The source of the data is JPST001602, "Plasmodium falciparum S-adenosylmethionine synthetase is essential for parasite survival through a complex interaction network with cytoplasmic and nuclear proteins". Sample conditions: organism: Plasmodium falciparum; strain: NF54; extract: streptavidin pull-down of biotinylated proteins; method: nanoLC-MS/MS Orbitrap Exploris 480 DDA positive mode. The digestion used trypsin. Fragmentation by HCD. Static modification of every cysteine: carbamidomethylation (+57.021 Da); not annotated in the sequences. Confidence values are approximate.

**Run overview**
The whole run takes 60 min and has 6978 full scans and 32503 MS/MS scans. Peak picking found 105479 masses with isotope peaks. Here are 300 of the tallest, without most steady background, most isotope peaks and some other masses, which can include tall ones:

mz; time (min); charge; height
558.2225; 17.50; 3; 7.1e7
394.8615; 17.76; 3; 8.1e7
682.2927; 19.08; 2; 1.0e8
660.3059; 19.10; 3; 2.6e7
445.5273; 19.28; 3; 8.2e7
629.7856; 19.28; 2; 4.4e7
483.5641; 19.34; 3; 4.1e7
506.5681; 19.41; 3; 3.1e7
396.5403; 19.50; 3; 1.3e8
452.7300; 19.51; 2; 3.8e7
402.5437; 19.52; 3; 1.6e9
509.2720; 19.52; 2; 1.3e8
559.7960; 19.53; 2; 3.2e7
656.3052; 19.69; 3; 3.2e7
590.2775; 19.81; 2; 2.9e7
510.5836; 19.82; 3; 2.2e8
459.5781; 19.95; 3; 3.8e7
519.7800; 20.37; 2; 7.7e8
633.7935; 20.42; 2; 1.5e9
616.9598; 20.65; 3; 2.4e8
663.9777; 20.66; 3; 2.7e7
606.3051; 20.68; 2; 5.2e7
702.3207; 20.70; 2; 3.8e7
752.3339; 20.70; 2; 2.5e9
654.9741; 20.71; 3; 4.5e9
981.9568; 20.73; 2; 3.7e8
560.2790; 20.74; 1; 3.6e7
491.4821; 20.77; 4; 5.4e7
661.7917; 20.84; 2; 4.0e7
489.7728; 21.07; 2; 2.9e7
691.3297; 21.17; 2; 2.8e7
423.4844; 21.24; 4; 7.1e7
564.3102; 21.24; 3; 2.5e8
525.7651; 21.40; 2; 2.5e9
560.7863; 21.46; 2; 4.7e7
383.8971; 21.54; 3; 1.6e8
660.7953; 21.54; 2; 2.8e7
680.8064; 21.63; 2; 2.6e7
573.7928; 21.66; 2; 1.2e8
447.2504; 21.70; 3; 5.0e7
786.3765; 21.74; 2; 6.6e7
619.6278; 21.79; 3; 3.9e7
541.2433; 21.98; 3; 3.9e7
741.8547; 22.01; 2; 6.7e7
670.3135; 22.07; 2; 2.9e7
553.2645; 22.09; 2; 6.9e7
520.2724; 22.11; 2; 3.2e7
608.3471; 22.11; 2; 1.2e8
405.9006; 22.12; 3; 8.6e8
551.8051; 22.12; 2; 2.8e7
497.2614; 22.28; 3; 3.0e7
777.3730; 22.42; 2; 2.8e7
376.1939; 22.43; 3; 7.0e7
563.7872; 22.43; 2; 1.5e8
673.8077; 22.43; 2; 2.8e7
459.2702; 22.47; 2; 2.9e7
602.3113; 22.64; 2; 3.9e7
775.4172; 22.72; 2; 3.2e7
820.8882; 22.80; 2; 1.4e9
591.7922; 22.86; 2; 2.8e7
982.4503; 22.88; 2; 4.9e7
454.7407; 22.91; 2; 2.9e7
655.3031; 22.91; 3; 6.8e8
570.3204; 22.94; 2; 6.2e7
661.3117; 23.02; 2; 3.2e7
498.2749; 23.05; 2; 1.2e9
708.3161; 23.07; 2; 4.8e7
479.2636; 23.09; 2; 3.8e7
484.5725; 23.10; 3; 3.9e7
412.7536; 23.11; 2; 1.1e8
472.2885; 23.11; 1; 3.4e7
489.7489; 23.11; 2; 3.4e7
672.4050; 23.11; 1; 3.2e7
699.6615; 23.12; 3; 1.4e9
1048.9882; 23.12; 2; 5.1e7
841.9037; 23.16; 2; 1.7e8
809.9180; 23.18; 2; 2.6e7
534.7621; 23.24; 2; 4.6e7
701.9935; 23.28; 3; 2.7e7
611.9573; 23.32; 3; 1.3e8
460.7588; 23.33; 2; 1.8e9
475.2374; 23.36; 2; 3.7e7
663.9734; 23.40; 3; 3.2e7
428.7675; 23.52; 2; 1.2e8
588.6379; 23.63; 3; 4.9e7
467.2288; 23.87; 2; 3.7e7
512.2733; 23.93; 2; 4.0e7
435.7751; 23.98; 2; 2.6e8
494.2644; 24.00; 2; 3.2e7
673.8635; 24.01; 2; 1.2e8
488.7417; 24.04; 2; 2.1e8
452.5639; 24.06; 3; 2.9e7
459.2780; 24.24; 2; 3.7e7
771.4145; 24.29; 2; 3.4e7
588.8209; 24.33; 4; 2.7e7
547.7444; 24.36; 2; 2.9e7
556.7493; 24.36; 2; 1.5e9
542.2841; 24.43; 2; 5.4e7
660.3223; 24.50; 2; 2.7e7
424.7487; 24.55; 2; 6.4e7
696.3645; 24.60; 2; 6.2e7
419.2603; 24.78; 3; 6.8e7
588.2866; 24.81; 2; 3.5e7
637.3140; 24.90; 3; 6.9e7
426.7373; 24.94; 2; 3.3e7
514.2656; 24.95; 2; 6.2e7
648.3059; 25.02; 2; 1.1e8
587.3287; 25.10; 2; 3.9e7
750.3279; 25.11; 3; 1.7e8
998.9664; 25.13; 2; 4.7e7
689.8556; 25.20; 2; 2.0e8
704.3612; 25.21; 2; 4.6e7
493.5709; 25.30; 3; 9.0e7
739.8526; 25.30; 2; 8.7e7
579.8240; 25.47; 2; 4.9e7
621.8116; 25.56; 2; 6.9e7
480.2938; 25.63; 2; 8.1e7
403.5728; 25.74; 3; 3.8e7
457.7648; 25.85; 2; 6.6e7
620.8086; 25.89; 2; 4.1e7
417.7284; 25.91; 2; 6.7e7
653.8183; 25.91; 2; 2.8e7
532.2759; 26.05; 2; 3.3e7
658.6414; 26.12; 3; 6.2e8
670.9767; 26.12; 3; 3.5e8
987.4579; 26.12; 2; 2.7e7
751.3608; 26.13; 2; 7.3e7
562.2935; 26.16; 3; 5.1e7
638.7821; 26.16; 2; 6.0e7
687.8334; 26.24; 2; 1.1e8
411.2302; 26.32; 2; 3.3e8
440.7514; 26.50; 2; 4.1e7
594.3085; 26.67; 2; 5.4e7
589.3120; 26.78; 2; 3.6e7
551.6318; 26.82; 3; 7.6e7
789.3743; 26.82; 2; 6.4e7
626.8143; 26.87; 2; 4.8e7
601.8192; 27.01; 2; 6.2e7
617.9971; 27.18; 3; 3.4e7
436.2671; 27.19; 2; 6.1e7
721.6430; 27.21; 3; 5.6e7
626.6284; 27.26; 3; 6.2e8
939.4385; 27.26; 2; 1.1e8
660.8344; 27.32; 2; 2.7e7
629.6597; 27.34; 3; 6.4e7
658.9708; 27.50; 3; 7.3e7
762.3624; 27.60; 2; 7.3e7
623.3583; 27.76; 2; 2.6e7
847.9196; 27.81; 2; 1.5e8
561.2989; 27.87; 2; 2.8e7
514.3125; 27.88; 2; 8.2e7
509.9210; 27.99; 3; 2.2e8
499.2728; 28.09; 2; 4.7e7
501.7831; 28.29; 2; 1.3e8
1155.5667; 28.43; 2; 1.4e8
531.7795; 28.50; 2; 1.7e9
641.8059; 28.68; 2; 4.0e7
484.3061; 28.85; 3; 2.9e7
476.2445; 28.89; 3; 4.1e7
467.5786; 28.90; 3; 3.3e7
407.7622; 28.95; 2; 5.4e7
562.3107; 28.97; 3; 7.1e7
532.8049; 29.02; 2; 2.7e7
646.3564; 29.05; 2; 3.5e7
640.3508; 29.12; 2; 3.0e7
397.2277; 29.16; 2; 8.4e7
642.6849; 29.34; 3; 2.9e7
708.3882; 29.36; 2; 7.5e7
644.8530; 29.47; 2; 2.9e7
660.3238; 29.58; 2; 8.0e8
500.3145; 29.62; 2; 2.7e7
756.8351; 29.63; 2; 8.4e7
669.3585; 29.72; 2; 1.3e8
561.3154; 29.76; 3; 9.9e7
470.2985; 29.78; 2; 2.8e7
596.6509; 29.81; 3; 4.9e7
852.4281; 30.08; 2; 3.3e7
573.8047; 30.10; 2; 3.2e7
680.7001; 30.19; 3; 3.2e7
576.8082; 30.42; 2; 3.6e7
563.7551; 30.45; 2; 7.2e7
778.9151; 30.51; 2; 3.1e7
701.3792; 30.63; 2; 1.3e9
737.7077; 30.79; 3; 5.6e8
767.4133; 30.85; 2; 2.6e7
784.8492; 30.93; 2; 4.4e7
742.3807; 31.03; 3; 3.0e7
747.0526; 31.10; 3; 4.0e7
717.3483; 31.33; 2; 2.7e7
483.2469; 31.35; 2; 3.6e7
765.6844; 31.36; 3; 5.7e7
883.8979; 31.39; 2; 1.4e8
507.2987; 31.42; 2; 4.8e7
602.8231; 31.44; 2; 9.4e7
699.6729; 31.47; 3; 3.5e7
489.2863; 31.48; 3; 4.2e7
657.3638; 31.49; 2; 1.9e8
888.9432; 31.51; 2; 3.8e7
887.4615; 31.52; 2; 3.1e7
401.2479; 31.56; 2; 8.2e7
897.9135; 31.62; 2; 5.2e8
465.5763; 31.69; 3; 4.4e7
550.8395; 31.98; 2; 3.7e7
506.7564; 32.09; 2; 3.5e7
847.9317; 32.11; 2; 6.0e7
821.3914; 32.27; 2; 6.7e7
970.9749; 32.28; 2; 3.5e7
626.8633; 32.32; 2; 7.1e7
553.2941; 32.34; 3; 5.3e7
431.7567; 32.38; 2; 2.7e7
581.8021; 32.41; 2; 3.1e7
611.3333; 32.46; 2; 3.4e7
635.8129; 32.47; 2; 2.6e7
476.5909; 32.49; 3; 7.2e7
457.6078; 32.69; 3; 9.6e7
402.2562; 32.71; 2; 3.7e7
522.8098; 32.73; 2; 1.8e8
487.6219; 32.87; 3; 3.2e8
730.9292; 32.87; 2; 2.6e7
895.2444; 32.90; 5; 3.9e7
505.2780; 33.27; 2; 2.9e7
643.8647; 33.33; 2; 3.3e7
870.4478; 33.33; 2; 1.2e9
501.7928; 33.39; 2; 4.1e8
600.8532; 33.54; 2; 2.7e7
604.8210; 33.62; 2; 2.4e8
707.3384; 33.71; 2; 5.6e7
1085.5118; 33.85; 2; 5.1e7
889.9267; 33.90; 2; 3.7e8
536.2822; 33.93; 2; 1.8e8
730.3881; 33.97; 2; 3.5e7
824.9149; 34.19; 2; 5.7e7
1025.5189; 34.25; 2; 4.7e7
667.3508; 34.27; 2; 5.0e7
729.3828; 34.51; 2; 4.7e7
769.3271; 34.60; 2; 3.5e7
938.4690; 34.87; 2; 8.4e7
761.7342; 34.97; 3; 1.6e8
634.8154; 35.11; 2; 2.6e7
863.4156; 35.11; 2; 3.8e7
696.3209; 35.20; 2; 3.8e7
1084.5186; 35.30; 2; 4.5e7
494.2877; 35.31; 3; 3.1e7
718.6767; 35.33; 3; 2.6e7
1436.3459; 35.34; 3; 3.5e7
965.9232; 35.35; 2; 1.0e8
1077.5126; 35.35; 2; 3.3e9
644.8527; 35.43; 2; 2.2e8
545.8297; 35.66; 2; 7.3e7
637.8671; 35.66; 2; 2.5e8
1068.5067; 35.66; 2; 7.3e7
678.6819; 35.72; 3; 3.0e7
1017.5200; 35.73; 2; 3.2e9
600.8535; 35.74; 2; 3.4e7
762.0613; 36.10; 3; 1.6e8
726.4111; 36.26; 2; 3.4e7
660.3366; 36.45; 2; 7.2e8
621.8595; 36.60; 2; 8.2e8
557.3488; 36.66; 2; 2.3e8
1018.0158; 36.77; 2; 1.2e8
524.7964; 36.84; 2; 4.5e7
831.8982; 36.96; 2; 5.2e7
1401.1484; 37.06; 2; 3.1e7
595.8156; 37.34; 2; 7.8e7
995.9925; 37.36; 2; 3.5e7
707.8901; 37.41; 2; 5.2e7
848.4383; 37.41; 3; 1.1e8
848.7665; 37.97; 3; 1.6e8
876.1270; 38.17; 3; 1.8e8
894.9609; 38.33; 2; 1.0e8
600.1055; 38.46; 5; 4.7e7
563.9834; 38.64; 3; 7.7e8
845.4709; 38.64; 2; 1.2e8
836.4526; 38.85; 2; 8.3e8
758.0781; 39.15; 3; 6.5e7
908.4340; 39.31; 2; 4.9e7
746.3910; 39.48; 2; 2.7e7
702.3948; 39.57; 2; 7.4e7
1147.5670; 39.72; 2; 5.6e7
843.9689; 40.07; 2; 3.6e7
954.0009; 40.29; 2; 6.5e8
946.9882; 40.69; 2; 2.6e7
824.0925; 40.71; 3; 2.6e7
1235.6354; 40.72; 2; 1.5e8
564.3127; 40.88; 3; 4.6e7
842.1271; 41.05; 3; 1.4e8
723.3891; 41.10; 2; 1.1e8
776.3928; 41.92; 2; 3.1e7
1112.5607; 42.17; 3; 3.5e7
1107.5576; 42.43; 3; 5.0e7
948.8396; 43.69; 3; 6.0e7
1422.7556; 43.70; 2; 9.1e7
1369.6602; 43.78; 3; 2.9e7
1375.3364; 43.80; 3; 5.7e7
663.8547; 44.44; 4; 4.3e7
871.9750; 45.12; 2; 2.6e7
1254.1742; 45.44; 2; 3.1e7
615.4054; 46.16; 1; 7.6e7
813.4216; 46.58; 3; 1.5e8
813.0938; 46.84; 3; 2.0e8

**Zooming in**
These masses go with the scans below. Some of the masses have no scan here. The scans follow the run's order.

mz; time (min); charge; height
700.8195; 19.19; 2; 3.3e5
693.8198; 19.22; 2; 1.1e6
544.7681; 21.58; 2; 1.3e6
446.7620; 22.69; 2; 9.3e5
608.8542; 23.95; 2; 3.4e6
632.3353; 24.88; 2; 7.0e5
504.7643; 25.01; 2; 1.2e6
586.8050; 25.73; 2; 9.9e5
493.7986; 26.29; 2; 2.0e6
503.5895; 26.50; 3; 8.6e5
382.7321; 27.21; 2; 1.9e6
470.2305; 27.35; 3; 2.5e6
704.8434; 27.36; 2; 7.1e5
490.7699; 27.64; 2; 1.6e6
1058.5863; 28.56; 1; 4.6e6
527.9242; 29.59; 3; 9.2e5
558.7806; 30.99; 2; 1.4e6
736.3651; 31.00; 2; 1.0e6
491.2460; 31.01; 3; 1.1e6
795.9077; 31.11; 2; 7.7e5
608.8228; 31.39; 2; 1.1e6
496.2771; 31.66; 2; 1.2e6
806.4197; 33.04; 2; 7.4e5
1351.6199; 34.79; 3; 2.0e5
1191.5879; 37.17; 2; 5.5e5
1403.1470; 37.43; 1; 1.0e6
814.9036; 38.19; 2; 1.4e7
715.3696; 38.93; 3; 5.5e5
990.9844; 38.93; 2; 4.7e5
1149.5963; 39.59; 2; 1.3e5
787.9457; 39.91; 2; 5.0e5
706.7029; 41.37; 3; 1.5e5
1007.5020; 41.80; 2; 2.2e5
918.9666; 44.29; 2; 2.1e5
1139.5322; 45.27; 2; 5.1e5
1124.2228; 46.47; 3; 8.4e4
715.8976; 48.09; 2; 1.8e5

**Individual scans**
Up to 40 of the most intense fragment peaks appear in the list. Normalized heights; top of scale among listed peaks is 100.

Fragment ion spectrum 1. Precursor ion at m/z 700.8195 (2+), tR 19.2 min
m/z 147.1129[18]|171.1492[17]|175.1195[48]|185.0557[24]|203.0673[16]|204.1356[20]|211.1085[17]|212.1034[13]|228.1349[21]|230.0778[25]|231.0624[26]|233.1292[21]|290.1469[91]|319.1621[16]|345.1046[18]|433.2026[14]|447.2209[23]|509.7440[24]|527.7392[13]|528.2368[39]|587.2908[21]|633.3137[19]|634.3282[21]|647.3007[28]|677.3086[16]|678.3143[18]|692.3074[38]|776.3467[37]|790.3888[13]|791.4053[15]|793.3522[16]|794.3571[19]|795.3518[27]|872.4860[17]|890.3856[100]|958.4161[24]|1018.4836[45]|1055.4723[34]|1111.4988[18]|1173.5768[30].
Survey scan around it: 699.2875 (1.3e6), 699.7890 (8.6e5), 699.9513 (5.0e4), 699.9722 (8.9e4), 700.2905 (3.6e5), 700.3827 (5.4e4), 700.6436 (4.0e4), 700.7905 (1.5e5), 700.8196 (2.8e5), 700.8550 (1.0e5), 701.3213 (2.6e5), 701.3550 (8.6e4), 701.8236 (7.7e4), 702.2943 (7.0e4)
First choice: DN[-17.0265]GLKNEELDDR (confidence 30%)
Peak identities:
175.1195,y1
290.1469,y2
647.3007,y5
776.3467,y6
890.3856,y7
1018.4836,y8
509.7440,y8++
1111.4988,b10
185.0557,a2
692.3074,precursor-NH3++
203.0673,internal DD-CO
231.0624,internal DD

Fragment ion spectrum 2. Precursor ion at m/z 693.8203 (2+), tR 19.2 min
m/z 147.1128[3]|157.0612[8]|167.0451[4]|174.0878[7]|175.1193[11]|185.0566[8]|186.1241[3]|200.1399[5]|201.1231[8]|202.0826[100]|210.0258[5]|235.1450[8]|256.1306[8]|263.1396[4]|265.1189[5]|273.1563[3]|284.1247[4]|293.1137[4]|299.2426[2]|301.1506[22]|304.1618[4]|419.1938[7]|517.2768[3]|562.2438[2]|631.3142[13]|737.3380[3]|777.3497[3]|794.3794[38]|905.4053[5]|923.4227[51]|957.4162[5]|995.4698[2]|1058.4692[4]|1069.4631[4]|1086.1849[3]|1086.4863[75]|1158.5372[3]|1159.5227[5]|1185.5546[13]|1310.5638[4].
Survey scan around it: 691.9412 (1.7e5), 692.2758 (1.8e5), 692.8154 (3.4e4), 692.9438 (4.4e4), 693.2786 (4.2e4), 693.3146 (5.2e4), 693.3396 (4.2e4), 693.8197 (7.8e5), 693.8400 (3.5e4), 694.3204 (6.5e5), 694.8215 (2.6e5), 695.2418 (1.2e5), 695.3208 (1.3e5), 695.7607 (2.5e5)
First choice: SNVYEYNNVER (confidence 99%)
Peak identities:
175.1193,y1
304.1618,y2
517.2768,y4
631.3142,y5
794.3794,y6
923.4227,y7
1086.4863,y8
1185.5546,y9
202.0826,b2
301.1506,b3
777.3497,y6-NH3
905.4053,y7-H2O
1069.4631,y8-NH3
185.0566,b2-NH3
284.1247,b3-NH3
174.0878,a2
273.1563,a3
235.1450,internal VY-CO
263.1396,internal VY
265.1189,internal YE-CO
293.1137,internal YE

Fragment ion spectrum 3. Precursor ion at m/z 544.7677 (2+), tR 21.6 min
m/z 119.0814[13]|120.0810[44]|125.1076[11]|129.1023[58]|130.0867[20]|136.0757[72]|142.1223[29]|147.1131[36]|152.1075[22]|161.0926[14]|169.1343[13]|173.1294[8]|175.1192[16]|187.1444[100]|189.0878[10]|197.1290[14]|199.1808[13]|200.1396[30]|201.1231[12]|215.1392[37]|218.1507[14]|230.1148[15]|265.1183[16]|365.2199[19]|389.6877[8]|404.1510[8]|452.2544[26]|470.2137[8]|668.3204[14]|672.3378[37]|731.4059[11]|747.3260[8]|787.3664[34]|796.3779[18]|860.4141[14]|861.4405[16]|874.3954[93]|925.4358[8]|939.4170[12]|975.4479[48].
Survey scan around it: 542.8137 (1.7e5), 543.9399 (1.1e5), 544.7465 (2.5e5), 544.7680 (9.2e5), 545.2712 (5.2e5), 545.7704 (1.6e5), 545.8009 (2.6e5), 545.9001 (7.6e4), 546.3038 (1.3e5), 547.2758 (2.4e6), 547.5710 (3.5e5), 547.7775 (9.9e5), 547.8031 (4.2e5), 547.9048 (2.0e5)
First choice: LTSDGYSFAK (confidence 99%)
Peak identities:
147.1131,y1
218.1507,y2
365.2199,y3
452.2544,y4
672.3378,y6
787.3664,y7
874.3954,y8
975.4479,y9
215.1392,b2
129.1023,y1-H2O
130.0867,y1-NH3
200.1396,y2-H2O
201.1231,y2-NH3
197.1290,b2-H2O
187.1444,a2
161.0926,internal TS-CO
189.0878,internal TS
120.0810,imm(F)
136.0757,imm(Y)

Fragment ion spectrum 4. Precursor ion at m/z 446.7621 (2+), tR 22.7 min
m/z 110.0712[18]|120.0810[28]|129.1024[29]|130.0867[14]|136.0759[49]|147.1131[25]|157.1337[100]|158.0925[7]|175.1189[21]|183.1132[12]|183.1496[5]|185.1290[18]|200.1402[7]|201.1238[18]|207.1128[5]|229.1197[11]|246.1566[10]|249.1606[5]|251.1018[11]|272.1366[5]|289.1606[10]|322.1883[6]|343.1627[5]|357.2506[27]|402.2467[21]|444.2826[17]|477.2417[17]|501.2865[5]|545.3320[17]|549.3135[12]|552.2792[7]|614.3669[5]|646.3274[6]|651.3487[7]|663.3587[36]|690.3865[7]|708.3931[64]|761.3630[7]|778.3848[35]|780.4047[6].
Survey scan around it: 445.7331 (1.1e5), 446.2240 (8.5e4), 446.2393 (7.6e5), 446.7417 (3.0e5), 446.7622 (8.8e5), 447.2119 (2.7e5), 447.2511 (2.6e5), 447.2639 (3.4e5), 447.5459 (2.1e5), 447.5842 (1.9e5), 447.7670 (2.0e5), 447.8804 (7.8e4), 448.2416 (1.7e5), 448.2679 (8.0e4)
First choice: AIYTSPIK (confidence 99%)
Peak identities:
147.1131,y1
357.2506,y3
444.2826,y4
545.3320,y5
708.3931,y6
185.1290,b2
129.1024,y1-H2O
130.0867,y1-NH3
690.3865,y6-H2O
157.1337,a2
136.0759,imm(Y)

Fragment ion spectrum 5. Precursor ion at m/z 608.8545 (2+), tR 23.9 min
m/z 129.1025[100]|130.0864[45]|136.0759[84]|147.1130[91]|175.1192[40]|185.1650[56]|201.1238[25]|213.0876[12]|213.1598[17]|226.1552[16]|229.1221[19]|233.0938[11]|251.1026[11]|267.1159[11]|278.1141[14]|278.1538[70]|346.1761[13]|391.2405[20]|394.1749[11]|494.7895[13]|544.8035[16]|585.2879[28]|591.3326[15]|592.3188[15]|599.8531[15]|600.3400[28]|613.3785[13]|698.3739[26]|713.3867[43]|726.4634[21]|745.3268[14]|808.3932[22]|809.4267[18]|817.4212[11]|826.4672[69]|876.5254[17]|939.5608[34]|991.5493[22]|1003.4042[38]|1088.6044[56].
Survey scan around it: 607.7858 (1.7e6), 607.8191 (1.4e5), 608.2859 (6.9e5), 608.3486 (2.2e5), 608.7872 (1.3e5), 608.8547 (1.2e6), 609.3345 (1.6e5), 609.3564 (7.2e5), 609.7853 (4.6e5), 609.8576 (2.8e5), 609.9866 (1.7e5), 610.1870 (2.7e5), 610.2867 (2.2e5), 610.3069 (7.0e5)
First choice: KPDTTAVIIMK (confidence 99%)
Peak identities:
147.1130,y1
278.1538,y2
391.2405,y3
876.5254,y8
991.5493,y9
1088.6044,y10
544.8035,y10++
226.1552,b2
713.3867,b7
826.4672,b8
939.5608,b9
129.1025,y1-H2O
130.0864,y1-NH3
599.8531,precursor-H2O++
600.3400,precursor-NH3++
185.1650,internal VI-CO
213.0876,internal PD
213.1598,internal VI
585.2879,internal PDTTAV

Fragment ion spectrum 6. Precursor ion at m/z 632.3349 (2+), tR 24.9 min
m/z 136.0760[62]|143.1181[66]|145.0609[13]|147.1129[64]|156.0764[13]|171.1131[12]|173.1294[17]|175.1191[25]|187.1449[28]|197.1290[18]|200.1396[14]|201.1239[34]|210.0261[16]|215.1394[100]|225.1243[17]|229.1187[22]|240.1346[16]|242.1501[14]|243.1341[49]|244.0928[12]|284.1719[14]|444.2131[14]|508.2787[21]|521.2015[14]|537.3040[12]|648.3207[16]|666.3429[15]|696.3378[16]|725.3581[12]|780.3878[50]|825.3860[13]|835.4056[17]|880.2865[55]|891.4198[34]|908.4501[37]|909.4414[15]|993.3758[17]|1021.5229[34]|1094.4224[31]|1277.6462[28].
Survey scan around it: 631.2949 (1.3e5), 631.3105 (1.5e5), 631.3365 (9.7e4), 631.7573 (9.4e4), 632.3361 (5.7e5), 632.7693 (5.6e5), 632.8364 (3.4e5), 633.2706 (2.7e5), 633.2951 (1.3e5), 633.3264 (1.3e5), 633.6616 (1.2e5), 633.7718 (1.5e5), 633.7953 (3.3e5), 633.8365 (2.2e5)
First choice: ELLQNENYIK (confidence 99%)
Peak identities:
147.1129,y1
537.3040,y4
666.3429,y5
780.3878,y6
908.4501,y7
1021.5229,y8
243.1341,b2
891.4198,y7-NH3
225.1243,b2-H2O
215.1394,a2
242.1501,internal LQ
244.0928,internal NE
521.2015,internal NENY
136.0760,imm(Y)

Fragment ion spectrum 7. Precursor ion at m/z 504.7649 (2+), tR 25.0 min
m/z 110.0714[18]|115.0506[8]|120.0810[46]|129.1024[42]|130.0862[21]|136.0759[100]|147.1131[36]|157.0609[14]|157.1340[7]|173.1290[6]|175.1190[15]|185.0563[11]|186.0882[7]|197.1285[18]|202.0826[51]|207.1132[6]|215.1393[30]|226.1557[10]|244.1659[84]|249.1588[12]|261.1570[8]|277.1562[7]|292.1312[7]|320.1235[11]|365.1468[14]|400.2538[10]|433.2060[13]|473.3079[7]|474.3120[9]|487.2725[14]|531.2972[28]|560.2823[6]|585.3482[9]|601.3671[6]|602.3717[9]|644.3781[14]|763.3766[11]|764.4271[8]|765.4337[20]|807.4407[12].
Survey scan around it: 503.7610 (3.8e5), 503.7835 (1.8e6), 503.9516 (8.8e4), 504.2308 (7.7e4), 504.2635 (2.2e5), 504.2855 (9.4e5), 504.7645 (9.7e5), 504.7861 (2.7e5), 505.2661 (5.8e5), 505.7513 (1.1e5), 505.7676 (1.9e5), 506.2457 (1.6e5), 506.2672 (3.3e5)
First choice: SNYIMGVPK (confidence 99%)
Peak identities:
147.1131,y1
244.1659,y2
400.2538,y4
531.2972,y5
644.3781,y6
807.4407,y7
202.0826,b2
365.1468,b3
129.1024,y1-H2O
130.0862,y1-NH3
226.1557,y2-H2O
185.0563,b2-NH3
197.1285,internal VP
249.1588,internal YI-CO
277.1562,internal YI
136.0759,imm(Y)

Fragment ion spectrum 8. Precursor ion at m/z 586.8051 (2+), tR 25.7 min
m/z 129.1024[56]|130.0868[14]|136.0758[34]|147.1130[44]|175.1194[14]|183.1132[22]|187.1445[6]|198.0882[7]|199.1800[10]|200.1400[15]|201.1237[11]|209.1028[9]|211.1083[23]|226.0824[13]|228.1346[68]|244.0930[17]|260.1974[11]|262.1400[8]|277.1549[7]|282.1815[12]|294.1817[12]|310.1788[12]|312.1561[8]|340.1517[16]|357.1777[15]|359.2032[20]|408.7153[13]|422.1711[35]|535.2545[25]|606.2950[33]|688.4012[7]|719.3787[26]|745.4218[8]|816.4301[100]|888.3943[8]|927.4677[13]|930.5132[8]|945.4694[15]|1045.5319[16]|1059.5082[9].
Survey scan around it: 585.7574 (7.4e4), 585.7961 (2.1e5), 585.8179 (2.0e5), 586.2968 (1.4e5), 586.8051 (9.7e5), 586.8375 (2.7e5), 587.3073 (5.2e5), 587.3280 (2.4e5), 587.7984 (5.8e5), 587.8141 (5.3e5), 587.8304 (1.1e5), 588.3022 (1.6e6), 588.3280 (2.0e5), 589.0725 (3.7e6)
First choice: LNEPLALCDK (confidence 99%)
Peak identities:
147.1130,y1
262.1400,y2
422.1711,y3
535.2545,y4
606.2950,y5
719.3787,y6
816.4301,y7
408.7153,y7++
945.4694,y8
1059.5082,y9
228.1346,b2
357.1777,b3
129.1024,y1-H2O
130.0868,y1-NH3
927.4677,y8-H2O
211.1083,b2-NH3
340.1517,b3-NH3
200.1400,a2
226.0824,internal NE-H2O
244.0930,internal NE
282.1815,internal PLA

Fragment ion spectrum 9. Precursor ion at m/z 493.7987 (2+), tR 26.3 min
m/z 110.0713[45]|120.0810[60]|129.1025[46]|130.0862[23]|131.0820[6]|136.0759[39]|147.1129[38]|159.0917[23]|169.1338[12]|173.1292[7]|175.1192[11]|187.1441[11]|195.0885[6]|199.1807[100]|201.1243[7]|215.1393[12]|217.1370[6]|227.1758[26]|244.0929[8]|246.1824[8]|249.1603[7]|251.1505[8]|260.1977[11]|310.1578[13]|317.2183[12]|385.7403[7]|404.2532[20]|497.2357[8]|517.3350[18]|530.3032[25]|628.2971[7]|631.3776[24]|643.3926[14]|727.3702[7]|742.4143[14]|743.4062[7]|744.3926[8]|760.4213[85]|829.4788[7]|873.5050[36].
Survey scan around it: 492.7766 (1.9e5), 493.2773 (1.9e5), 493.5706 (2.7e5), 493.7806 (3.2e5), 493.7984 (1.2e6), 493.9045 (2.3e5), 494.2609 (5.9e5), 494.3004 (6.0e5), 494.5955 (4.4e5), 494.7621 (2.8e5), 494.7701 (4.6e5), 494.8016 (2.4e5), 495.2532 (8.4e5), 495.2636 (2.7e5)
First choice: LLENLSAVK (confidence 99%)
Peak identities:
147.1129,y1
246.1824,y2
317.2183,y3
404.2532,y4
517.3350,y5
631.3776,y6
760.4213,y7
873.5050,y8
227.1758,b2
129.1025,y1-H2O
130.0862,y1-NH3
742.4143,y7-H2O
199.1807,a2
173.1292,internal LS-CO
201.1243,internal LS
244.0929,internal EN

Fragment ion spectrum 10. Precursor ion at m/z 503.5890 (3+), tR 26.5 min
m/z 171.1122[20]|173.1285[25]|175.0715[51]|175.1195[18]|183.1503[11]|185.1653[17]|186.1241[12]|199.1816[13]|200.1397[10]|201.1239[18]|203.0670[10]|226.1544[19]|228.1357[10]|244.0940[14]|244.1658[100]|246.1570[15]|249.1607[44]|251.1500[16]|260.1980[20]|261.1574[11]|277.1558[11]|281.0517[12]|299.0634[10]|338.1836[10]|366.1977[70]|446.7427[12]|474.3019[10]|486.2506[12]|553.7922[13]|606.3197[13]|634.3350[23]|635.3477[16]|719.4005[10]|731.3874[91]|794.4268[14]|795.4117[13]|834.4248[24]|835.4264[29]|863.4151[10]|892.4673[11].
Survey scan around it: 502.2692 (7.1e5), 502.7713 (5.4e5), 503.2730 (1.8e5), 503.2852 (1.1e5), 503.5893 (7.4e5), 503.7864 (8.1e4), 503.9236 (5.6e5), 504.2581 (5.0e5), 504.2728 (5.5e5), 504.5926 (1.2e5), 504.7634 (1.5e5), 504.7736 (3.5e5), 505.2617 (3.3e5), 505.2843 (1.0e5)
First choice: DSSIHLNFDHVPK (confidence 90%)
Peak identities:
244.1658,y2
553.7922,y9++
203.0670,b2
226.1544,y2-H2O
175.0715,a2

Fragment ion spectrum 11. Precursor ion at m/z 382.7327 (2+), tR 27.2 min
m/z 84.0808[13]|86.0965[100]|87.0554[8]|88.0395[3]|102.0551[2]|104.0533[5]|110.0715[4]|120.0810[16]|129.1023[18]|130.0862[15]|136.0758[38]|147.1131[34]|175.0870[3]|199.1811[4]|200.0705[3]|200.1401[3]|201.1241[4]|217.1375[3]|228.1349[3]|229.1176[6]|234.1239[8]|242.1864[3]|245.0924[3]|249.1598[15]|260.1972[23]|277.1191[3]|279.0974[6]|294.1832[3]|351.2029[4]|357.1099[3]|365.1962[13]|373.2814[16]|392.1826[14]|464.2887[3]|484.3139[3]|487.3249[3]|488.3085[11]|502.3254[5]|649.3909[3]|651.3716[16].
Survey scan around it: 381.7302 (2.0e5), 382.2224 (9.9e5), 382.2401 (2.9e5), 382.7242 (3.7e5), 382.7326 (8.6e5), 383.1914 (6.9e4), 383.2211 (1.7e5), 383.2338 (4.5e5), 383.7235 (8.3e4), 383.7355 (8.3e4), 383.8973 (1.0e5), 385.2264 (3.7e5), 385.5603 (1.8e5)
First choice: no reliable match

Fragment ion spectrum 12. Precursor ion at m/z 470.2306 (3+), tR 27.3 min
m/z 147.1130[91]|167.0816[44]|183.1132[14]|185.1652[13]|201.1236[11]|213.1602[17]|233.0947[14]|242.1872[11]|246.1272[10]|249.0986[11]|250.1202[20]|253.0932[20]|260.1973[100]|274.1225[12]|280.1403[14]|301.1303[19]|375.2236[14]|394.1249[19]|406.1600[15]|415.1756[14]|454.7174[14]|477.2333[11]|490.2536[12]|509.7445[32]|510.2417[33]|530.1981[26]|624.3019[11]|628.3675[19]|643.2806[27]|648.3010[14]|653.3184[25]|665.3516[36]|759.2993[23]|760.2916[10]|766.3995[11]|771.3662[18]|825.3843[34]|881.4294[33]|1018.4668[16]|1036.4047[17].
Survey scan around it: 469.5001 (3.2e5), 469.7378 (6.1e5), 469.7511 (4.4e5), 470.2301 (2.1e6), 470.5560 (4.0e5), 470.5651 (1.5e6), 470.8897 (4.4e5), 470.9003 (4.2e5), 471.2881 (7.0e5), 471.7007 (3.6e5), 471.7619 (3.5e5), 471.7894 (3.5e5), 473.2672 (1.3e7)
First choice: INYHDIYDDIK (confidence 99%)
Peak identities:
147.1130,y1
260.1973,y2
375.2236,y3
490.2536,y4
653.3184,y5
766.3995,y6
881.4294,y7
1018.4668,y8
509.7445,y8++
648.3010,y10++
643.2806,b5
242.1872,y2-H2O
510.2417,b4-H2O
253.0932,internal HD
301.1303,internal YH
394.1249,internal YDD
415.1756,internal NYH
530.1981,internal NYHD

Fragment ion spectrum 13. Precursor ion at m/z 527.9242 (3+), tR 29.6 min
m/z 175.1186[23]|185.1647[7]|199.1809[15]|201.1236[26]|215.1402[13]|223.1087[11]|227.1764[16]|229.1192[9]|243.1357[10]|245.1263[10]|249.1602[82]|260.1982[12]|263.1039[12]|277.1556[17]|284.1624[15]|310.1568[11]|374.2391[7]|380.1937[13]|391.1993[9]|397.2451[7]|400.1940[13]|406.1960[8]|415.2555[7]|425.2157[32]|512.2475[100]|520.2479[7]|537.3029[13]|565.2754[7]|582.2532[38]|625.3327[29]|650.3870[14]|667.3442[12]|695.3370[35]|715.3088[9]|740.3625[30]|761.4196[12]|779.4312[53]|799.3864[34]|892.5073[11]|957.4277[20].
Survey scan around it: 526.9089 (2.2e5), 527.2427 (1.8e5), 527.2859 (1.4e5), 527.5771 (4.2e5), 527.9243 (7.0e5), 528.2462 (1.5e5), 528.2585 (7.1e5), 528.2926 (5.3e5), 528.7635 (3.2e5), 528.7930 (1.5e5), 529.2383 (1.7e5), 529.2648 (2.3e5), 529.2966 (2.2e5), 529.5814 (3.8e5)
First choice: LEHSDIFDISYSR (confidence 99%)
Peak identities:
175.1186,y1
425.2157,y3
512.2475,y4
625.3327,y5
740.3625,y6
243.1357,b2
380.1937,b3
582.2532,b5
695.3370,b6
957.4277,b8
245.1263,y2-NH3
215.1402,a2
667.3442,a6
201.1236,internal IS
229.1192,internal DI
263.1039,internal FD

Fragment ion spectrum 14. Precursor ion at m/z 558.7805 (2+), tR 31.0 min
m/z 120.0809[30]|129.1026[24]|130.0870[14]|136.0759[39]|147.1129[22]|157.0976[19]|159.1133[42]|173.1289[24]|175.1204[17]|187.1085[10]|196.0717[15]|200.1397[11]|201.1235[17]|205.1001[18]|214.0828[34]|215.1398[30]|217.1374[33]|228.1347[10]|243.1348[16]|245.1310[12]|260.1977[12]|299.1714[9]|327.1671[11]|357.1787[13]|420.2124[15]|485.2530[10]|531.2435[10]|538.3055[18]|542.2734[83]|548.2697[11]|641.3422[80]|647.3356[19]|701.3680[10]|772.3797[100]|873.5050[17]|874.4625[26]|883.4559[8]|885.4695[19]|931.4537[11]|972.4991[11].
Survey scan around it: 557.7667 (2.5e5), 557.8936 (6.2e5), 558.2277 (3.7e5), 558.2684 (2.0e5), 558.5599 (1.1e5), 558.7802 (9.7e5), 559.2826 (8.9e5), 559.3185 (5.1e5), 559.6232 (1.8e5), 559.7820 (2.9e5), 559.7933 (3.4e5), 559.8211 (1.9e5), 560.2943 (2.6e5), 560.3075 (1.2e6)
First choice: GSSLMVGYFR (confidence 99%)
Peak identities:
175.1204,y1
485.2530,y3
542.2734,y4
641.3422,y5
772.3797,y6
885.4695,y7
972.4991,y8
214.0828,b3-H2O
327.1671,b4-H2O
129.1026,internal VG-CO
157.0976,internal VG
173.1289,internal SL-CO
201.1235,internal SL
217.1374,internal LM-CO
245.1310,internal LM
120.0809,imm(F)
136.0759,imm(Y)

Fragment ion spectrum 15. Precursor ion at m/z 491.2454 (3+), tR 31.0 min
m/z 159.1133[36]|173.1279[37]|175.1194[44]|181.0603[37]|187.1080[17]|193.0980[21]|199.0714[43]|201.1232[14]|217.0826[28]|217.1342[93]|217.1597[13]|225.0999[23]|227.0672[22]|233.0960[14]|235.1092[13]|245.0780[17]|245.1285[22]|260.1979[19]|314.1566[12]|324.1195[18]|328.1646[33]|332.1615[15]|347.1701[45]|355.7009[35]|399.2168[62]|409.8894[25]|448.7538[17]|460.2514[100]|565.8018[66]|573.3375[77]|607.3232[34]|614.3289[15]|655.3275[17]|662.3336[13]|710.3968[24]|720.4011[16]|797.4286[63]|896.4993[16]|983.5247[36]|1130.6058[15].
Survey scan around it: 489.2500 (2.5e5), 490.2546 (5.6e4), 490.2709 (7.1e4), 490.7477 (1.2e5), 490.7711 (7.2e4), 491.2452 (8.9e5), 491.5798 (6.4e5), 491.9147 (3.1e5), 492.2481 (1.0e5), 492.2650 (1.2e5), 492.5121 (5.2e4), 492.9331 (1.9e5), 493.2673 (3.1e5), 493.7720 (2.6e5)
First choice: EDPFSVSHIIGDR (confidence 99%)
Peak identities:
175.1194,y1
347.1701,y3
460.2514,y4
573.3375,y5
710.3968,y6
355.7009,y6++
797.4286,y7
399.2168,y7++
896.4993,y8
448.7538,y8++
983.5247,y9
1130.6058,y10
565.8018,y10++
614.3289,y11++
409.8894,y11+++
245.0780,b2
227.0672,b2-H2O
324.1195,b3-H2O
217.0826,a2
159.1133,internal SV-CO
187.1080,internal SV
217.1342,internal PF-CO
225.0999,internal SH
235.1092,internal FS
245.1285,internal PF
332.1615,internal PFS

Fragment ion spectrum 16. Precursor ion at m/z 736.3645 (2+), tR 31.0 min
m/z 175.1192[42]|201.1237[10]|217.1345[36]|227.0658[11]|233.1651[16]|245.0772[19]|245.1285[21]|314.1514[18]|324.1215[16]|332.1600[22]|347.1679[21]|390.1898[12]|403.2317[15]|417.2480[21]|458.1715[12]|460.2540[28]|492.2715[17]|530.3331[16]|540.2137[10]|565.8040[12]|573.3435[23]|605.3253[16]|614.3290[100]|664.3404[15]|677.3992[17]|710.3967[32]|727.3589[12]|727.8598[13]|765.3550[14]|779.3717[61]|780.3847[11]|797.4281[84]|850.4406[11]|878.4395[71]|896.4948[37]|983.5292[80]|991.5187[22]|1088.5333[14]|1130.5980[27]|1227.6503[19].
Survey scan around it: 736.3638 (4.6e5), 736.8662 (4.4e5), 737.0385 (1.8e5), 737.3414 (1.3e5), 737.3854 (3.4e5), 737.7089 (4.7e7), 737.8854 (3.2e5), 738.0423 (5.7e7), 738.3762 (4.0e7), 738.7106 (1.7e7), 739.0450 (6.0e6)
The same neutral mass as scan 15, at another charge and at about the same time. Recurring here: that scan's y4, y6, y7, y8, y9, y10, y10++ and y11++.
First choice: EDPFSVSHIIGDR (confidence 99%)
Peak identities:
175.1192,y1
347.1679,y3
460.2540,y4
710.3967,y6
797.4281,y7
896.4948,y8
983.5292,y9
492.2715,y9++
1130.5980,y10
565.8040,y10++
1227.6503,y11
614.3290,y11++
245.0772,b2
605.3253,y11-H2O++
227.0658,b2-H2O
324.1215,b3-H2O
727.3589,precursor-H2O++
217.1345,internal PF-CO
245.1285,internal PF
314.1514,internal PFS-H2O
332.1600,internal PFS
727.8598,precursor-H2O++ isotope

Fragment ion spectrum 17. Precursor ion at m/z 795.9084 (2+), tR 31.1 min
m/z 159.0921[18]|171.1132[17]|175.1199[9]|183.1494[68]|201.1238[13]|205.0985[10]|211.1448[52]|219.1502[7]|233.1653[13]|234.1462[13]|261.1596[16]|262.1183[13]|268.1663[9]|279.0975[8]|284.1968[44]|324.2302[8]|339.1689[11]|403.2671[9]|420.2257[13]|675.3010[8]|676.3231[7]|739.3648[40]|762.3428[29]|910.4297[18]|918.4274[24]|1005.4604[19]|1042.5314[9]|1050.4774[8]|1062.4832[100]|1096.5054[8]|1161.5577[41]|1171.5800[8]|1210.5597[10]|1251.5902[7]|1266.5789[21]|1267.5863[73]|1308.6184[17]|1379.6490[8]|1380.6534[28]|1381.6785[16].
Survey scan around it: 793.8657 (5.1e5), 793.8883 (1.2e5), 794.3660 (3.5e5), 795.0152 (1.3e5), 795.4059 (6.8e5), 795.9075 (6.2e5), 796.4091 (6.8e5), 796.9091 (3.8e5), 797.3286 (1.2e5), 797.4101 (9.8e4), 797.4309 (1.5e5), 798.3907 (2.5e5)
First choice: unidentified

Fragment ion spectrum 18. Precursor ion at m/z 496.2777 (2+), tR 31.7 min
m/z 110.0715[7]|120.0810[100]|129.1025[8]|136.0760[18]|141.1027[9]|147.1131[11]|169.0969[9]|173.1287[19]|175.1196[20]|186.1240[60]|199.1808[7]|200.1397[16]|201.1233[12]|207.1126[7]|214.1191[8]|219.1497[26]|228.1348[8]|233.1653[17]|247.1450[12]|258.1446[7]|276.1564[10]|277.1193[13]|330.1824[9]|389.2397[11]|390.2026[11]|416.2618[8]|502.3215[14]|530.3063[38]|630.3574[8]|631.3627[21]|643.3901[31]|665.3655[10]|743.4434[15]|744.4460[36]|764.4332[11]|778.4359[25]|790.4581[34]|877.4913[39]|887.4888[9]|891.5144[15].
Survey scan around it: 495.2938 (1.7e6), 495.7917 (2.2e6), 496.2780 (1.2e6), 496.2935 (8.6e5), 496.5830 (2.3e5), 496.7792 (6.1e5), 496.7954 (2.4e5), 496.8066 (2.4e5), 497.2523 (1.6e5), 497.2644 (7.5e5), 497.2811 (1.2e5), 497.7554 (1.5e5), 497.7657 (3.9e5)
First choice: NVFEIIEK (confidence 99%)
Peak identities:
147.1131,y1
276.1564,y2
389.2397,y3
502.3215,y4
631.3627,y5
778.4359,y6
214.1191,b2
129.1025,y1-H2O
258.1446,y2-H2O
186.1240,a2
219.1497,internal VF-CO
247.1450,internal VF
277.1193,internal FE
390.2026,internal FEI
120.0810,imm(F)
Likely interfering peptide: LSFLNIQR (2+), giving y1 175.1196, b2 201.1233, y3 416.2618, y4 530.3063, y5 643.3901, y6 790.4581, y7 877.4913

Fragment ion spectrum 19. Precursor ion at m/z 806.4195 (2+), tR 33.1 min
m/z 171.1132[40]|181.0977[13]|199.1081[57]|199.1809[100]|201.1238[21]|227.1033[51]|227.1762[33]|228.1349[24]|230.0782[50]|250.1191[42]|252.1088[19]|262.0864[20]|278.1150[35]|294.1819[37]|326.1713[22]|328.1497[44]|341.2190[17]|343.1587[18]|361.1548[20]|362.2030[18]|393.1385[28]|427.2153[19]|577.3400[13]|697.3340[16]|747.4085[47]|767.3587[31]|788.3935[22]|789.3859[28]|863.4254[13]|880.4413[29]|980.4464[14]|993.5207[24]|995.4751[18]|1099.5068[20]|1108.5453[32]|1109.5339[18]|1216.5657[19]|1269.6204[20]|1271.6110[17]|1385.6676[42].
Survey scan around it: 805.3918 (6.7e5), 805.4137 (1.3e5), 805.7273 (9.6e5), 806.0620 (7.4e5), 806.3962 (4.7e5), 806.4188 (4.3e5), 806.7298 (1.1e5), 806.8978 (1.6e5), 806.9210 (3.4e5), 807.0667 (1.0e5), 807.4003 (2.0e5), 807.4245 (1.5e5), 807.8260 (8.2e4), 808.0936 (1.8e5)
First choice: LINYDLLEQEAYK (confidence 99%)
Peak identities:
767.3587,y6
880.4413,y7
993.5207,y8
1108.5453,y9
1271.6110,y10
1385.6676,y11
227.1762,b2
341.2190,b3
863.4254,y7-NH3
199.1809,a2
393.1385,internal NYD

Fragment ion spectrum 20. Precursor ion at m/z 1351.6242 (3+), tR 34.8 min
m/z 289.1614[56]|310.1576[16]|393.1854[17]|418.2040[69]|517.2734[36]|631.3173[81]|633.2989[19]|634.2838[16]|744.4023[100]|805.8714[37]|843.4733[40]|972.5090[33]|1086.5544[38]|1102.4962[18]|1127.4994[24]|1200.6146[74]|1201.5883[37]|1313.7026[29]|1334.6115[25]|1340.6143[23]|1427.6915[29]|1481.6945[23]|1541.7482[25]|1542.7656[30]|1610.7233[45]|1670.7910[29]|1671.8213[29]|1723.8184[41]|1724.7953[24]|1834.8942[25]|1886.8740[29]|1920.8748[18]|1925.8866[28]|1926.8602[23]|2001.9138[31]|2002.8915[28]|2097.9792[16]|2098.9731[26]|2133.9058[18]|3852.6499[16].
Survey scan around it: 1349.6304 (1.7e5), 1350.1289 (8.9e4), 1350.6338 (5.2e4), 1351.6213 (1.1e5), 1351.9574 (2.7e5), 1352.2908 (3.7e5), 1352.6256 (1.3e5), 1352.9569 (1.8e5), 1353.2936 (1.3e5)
First choice: YINEIQHNDK[+226.0776]ELYDMSYENNLNNEVLNVENR (confidence 90%)
Peak identities:
289.1614,y2
418.2040,y3
517.2734,y4
631.3173,y5
744.4023,y6
843.4733,y7
972.5090,y8
1086.5544,y9
1200.6146,y10
1313.7026,y11
1541.7482,y13
1670.7910,y14
1920.8748,y16
1127.4994,b9
1481.6945,b10
1610.7233,b11
805.8714,b11++
1723.8184,b12
1886.8740,b13
2001.9138,b14

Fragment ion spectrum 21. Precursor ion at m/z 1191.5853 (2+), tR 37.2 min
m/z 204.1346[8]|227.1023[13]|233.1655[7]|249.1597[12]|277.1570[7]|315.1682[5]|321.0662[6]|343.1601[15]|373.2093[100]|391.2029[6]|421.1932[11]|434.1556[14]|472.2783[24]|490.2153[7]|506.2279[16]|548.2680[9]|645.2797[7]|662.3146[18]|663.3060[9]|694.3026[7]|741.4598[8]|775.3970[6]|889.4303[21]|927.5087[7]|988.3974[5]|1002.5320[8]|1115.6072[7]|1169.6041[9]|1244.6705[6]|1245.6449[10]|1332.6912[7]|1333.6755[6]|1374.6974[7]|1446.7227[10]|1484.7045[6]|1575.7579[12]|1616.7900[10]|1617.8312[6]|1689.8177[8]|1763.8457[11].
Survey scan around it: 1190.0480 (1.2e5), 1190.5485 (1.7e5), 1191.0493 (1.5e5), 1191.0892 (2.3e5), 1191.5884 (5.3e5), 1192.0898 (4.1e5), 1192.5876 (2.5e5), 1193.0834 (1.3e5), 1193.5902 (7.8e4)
First choice: FLCCLLENYQNGEGIVVPEK (confidence 99%)
Peak identities:
373.2093,y3
472.2783,y4
741.4598,y7
927.5087,y9
1169.6041,y11
1332.6912,y12
1446.7227,y13
1575.7579,y14
421.1932,b3
694.3026,b5
233.1655,a2
227.1023,internal PE
434.1556,internal LCC

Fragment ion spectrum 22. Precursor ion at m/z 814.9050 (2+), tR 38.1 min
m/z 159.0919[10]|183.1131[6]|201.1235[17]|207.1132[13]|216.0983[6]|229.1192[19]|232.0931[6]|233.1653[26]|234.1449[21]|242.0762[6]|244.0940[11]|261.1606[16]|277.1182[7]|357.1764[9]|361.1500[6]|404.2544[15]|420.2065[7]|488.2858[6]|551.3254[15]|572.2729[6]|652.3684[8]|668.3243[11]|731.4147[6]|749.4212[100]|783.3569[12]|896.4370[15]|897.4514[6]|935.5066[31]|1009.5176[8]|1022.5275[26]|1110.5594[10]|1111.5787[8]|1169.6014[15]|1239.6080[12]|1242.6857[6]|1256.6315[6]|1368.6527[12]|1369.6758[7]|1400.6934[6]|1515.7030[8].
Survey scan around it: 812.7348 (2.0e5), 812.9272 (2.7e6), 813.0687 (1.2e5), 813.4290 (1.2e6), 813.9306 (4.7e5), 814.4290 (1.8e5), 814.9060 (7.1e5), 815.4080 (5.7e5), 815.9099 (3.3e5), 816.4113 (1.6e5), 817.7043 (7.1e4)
First choice: LDSGSFSWPTFGISK (confidence 99%)
Peak identities:
234.1449,y2
404.2544,y4
551.3254,y5
652.3684,y6
749.4212,y7
935.5066,y8
1022.5275,y9
1169.6014,y10
1256.6315,y11
1400.6934,y13
1515.7030,y14
229.1192,b2
731.4147,y7-H2O
1239.6080,y11-NH3
201.1235,a2
232.0931,internal SGS
159.0919,imm(W)

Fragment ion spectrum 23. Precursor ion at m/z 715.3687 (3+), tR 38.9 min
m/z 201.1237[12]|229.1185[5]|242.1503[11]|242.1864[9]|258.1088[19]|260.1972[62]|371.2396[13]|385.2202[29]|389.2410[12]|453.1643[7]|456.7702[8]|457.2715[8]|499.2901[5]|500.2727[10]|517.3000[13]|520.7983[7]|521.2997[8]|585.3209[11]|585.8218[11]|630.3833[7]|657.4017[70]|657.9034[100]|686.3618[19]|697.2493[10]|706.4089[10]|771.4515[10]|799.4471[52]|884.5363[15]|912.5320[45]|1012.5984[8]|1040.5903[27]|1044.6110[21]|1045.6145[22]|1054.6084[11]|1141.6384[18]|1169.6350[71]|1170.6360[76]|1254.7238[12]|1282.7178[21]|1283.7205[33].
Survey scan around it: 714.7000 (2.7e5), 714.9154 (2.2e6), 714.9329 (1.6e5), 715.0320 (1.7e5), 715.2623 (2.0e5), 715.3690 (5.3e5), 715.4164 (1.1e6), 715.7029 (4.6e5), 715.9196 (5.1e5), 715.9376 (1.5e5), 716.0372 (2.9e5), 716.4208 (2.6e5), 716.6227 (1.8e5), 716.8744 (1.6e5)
First choice: EIEKENILDNFINVYYK (confidence 60%)
Peak identities:
686.3618,y5
799.4471,y6
500.2727,b4

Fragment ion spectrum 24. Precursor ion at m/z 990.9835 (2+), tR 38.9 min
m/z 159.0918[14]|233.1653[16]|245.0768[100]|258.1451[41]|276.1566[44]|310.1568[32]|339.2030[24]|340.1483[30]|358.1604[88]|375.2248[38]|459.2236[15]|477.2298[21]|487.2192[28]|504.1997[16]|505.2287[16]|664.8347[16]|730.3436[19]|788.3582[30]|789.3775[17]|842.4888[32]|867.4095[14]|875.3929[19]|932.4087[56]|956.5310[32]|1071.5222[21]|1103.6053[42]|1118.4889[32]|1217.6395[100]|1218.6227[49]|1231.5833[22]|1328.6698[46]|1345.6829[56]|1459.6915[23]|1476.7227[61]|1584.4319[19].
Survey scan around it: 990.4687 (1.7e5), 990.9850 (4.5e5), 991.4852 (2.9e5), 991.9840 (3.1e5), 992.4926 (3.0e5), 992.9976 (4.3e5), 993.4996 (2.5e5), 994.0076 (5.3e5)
First choice: EDLFMQNFNK[+226.0776]IVEK (confidence 90%)
Peak identities:
276.1566,y2
375.2248,y3
842.4888,y5
956.5310,y6
1103.6053,y7
1217.6395,y8
1345.6829,y9
1476.7227,y10
245.0768,b2
358.1604,b3
505.2287,b4
258.1451,y2-H2O
1328.6698,y9-NH3
664.8347,y9-NH3++
1459.6915,y10-NH3
730.3436,y10-NH3++
340.1483,b3-H2O
487.2192,b4-H2O

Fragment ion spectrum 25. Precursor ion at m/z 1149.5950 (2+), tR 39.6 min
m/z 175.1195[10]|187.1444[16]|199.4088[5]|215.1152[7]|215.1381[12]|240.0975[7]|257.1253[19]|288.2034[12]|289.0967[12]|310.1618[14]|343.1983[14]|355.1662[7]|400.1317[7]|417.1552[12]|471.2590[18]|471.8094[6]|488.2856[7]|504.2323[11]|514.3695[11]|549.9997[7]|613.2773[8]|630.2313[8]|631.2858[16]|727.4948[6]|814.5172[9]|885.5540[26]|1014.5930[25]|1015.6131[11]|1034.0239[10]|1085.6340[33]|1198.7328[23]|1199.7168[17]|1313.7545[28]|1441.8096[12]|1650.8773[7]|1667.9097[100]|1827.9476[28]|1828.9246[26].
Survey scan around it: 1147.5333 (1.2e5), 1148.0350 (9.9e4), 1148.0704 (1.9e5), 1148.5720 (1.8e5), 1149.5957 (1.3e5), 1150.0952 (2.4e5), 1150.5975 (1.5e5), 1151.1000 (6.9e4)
First choice: TLQQCPEQDLAEASNVLLLR (confidence 99%)
Peak identities:
175.1195,y1
288.2034,y2
514.3695,y4
727.4948,y6
814.5172,y7
885.5540,y8
1014.5930,y9
1085.6340,y10
1198.7328,y11
1313.7545,y12
1441.8096,y13
1667.9097,y15
1827.9476,y16
215.1381,b2
343.1983,b3
471.2590,b4
631.2858,b5
1650.8773,y15-NH3
1034.0239,y18-NH3++
613.2773,b5-H2O
187.1444,a2
257.1253,internal QQ
289.0967,internal QC
417.1552,internal QQC

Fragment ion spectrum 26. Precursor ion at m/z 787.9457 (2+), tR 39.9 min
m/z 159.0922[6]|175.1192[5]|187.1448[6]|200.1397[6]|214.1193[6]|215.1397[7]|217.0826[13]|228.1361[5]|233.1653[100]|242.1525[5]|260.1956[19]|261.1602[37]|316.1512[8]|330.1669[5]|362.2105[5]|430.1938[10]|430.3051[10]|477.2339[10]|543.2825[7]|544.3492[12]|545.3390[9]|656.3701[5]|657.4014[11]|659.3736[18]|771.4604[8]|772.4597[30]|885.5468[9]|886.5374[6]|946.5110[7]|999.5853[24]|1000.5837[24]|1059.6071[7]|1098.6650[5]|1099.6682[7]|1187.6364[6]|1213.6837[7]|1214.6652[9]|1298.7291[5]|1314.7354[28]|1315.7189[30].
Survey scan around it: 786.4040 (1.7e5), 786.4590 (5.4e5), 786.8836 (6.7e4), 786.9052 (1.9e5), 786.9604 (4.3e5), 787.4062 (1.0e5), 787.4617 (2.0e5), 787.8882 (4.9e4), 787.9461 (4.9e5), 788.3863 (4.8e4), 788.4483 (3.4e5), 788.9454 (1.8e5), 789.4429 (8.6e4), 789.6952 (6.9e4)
First choice: FITDVNILDNGIIK (confidence 99%)
Peak identities:
260.1956,y2
430.3051,y4
544.3492,y5
659.3736,y6
772.4597,y7
885.5468,y8
999.5853,y9
1098.6650,y10
1213.6837,y11
1314.7354,y12
261.1602,b2
362.2105,b3
477.2339,b4
233.1653,a2
187.1448,internal IT-CO
200.1397,internal NI-CO
214.1193,internal VN
215.1397,internal IT
217.0826,internal TD
228.1361,internal NI
316.1512,internal TDV
330.1669,internal ITD
430.1938,internal TDVN
1000.5837,y9 isotope
1099.6682,y10 isotope

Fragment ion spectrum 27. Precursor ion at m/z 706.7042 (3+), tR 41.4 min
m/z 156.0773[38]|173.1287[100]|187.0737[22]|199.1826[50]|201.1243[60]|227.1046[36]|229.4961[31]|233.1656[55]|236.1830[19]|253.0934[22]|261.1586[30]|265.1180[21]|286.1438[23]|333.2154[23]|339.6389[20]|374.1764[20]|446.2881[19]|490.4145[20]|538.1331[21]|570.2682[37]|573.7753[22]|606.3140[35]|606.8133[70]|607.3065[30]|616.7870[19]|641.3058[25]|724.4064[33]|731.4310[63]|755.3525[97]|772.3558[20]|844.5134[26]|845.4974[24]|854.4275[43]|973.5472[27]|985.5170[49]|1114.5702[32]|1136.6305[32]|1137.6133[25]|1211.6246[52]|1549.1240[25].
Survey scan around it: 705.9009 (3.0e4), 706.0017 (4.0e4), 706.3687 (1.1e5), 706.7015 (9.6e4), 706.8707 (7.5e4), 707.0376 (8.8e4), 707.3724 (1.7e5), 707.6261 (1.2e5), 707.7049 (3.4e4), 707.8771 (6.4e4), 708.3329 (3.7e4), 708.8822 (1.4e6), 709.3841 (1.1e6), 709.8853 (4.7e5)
First choice: HDVFAANVQYELGDLLSVK (confidence 99%)
Peak identities:
333.2154,y3
731.4310,y7
844.5134,y8
973.5472,y9
1136.6305,y10
253.0934,b2
570.2682,b5
641.3058,b6
755.3525,b7
854.4275,b8

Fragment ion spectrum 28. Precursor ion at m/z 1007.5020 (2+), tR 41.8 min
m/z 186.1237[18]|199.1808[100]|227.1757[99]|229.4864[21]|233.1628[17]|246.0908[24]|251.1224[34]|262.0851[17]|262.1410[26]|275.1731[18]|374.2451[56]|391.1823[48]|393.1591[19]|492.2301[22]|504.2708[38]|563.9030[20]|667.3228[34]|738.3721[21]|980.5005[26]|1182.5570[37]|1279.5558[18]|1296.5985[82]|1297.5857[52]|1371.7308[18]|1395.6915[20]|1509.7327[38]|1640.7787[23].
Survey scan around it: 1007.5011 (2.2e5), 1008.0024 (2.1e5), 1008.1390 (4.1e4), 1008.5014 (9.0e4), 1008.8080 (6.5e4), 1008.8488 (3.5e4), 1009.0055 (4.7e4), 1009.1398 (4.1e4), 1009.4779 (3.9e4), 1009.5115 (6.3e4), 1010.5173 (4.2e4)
First choice: LIFMNVNSDLEAYIEDK (confidence 99%)
Peak identities:
262.1410,y2
391.1823,y3
504.2708,y4
667.3228,y5
738.3721,y6
980.5005,y8
1182.5570,y10
1296.5985,y11
1395.6915,y12
1509.7327,y13
1640.7787,y14
227.1757,b2
374.2451,b3
1279.5558,y11-NH3
199.1808,a2
246.0908,internal MN
393.1591,internal FMN
492.2301,internal FMNV

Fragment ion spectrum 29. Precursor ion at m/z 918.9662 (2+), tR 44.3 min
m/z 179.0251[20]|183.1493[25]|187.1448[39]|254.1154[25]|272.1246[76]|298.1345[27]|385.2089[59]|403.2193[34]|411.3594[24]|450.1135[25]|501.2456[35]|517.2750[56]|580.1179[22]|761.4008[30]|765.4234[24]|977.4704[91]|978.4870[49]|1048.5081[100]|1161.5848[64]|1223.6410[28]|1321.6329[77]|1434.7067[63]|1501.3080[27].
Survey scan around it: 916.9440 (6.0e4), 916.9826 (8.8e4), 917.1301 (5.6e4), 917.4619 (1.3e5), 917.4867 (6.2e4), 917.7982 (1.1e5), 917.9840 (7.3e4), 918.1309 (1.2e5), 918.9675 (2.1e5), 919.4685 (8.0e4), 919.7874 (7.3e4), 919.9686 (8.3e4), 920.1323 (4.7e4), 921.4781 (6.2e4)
First choice: TTSILCLASEMLGNQAK (confidence 90%)
Peak identities:
517.2750,y5
761.4008,y7
977.4704,y9
1048.5081,y10
1161.5848,y11
1321.6329,y12
1434.7067,y13
403.2193,b4
272.1246,b3-H2O
385.2089,b4-H2O

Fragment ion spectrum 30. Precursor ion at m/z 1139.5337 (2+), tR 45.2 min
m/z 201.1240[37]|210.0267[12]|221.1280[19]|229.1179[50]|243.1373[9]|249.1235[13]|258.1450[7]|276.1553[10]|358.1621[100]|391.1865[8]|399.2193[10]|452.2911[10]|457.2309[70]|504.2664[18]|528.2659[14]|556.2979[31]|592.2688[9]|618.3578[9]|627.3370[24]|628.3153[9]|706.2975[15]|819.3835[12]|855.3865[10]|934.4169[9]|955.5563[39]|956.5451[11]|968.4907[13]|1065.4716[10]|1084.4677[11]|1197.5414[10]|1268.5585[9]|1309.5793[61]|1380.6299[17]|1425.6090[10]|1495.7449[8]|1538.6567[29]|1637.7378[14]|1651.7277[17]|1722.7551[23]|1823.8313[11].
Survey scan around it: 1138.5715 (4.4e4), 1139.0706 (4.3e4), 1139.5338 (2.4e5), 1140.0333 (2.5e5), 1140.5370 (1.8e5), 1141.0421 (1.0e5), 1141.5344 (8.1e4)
First choice: DIEVVAINDPFMDLNHLCY (confidence 99%)
Peak identities:
706.2975,y5
819.3835,y6
934.4169,y7
1309.5793,y10
1538.6567,y12
1651.7277,y13
1722.7551,y14
229.1179,b2
358.1621,b3
457.2309,b4
556.2979,b5
627.3370,b6
201.1240,a2

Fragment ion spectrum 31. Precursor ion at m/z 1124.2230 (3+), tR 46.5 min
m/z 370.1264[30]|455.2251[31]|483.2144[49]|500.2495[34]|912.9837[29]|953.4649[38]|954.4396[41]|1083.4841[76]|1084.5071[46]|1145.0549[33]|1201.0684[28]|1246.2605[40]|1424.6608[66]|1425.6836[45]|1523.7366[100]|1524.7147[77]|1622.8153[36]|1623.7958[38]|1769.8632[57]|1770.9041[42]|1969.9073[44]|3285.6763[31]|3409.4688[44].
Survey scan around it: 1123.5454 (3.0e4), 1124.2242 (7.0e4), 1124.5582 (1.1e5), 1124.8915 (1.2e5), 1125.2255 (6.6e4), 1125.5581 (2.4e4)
First choice: ISANNLEEVLCGTSLFVVNNIEEEEEYKK (confidence 90%)
Peak identities:
954.4396,y7
1083.4841,y8
1424.6608,y11
1523.7366,y12
1622.8153,y13
1769.8632,y14
1201.0684,y20++
500.2495,b5
483.2144,b5-NH3
953.4649,b9-NH3

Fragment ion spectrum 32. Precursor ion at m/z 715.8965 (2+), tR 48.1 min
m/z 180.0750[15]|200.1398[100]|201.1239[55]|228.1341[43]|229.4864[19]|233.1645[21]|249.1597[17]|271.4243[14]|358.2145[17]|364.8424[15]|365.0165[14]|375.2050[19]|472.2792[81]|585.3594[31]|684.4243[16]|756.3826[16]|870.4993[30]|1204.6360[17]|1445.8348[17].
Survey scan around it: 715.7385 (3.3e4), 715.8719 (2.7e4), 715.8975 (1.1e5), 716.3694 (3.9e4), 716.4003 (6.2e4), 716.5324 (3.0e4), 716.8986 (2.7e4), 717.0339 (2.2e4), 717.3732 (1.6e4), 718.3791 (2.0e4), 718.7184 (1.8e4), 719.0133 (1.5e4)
First choice: NIFWWVLPLDK (confidence 99%)
Peak identities:
472.2792,y4
585.3594,y5
684.4243,y6
870.4993,y7
228.1341,b2
375.2050,b3
200.1398,a2

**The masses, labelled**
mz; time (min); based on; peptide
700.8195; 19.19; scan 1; DN[-17.0265]GLKNEELDDR (only a guess)
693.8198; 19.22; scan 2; SNVYEYNNVER
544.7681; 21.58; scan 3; LTSDGYSFAK
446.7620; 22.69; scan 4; AIYTSPIK
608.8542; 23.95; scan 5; KPDTTAVIIMK
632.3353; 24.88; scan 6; ELLQNENYIK
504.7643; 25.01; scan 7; SNYIMGVPK
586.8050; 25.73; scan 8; LNEPLALCDK
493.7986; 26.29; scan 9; LLENLSAVK
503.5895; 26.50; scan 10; DSSIHLNFDHVPK
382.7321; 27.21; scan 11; no label
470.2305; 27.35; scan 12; INYHDIYDDIK
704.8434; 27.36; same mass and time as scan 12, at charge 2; INYHDIYDDIK
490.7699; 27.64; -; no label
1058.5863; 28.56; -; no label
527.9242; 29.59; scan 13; LEHSDIFDISYSR
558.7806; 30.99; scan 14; GSSLMVGYFR
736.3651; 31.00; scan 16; EDPFSVSHIIGDR
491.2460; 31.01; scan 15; EDPFSVSHIIGDR
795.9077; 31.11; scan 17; no label
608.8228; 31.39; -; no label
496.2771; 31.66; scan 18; NVFEIIEK
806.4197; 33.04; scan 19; LINYDLLEQEAYK
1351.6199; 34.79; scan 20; YINEIQHNDK[+226.0776]ELYDMSYENNLNNEVLNVENR
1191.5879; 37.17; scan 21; FLCCLLENYQNGEGIVVPEK
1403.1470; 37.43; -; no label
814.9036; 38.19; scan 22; LDSGSFSWPTFGISK
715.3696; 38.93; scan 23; EIEKENILDNFINVYYK (uncertain)
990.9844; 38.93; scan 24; EDLFMQNFNK[+226.0776]IVEK
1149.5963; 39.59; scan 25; TLQQCPEQDLAEASNVLLLR
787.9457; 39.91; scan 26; FITDVNILDNGIIK
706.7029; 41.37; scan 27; HDVFAANVQYELGDLLSVK
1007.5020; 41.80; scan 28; LIFMNVNSDLEAYIEDK
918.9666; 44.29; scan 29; TTSILCLASEMLGNQAK
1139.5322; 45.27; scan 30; DIEVVAINDPFMDLNHLCY
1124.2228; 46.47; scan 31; ISANNLEEVLCGTSLFVVNNIEEEEEYKK
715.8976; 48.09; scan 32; NIFWWVLPLDK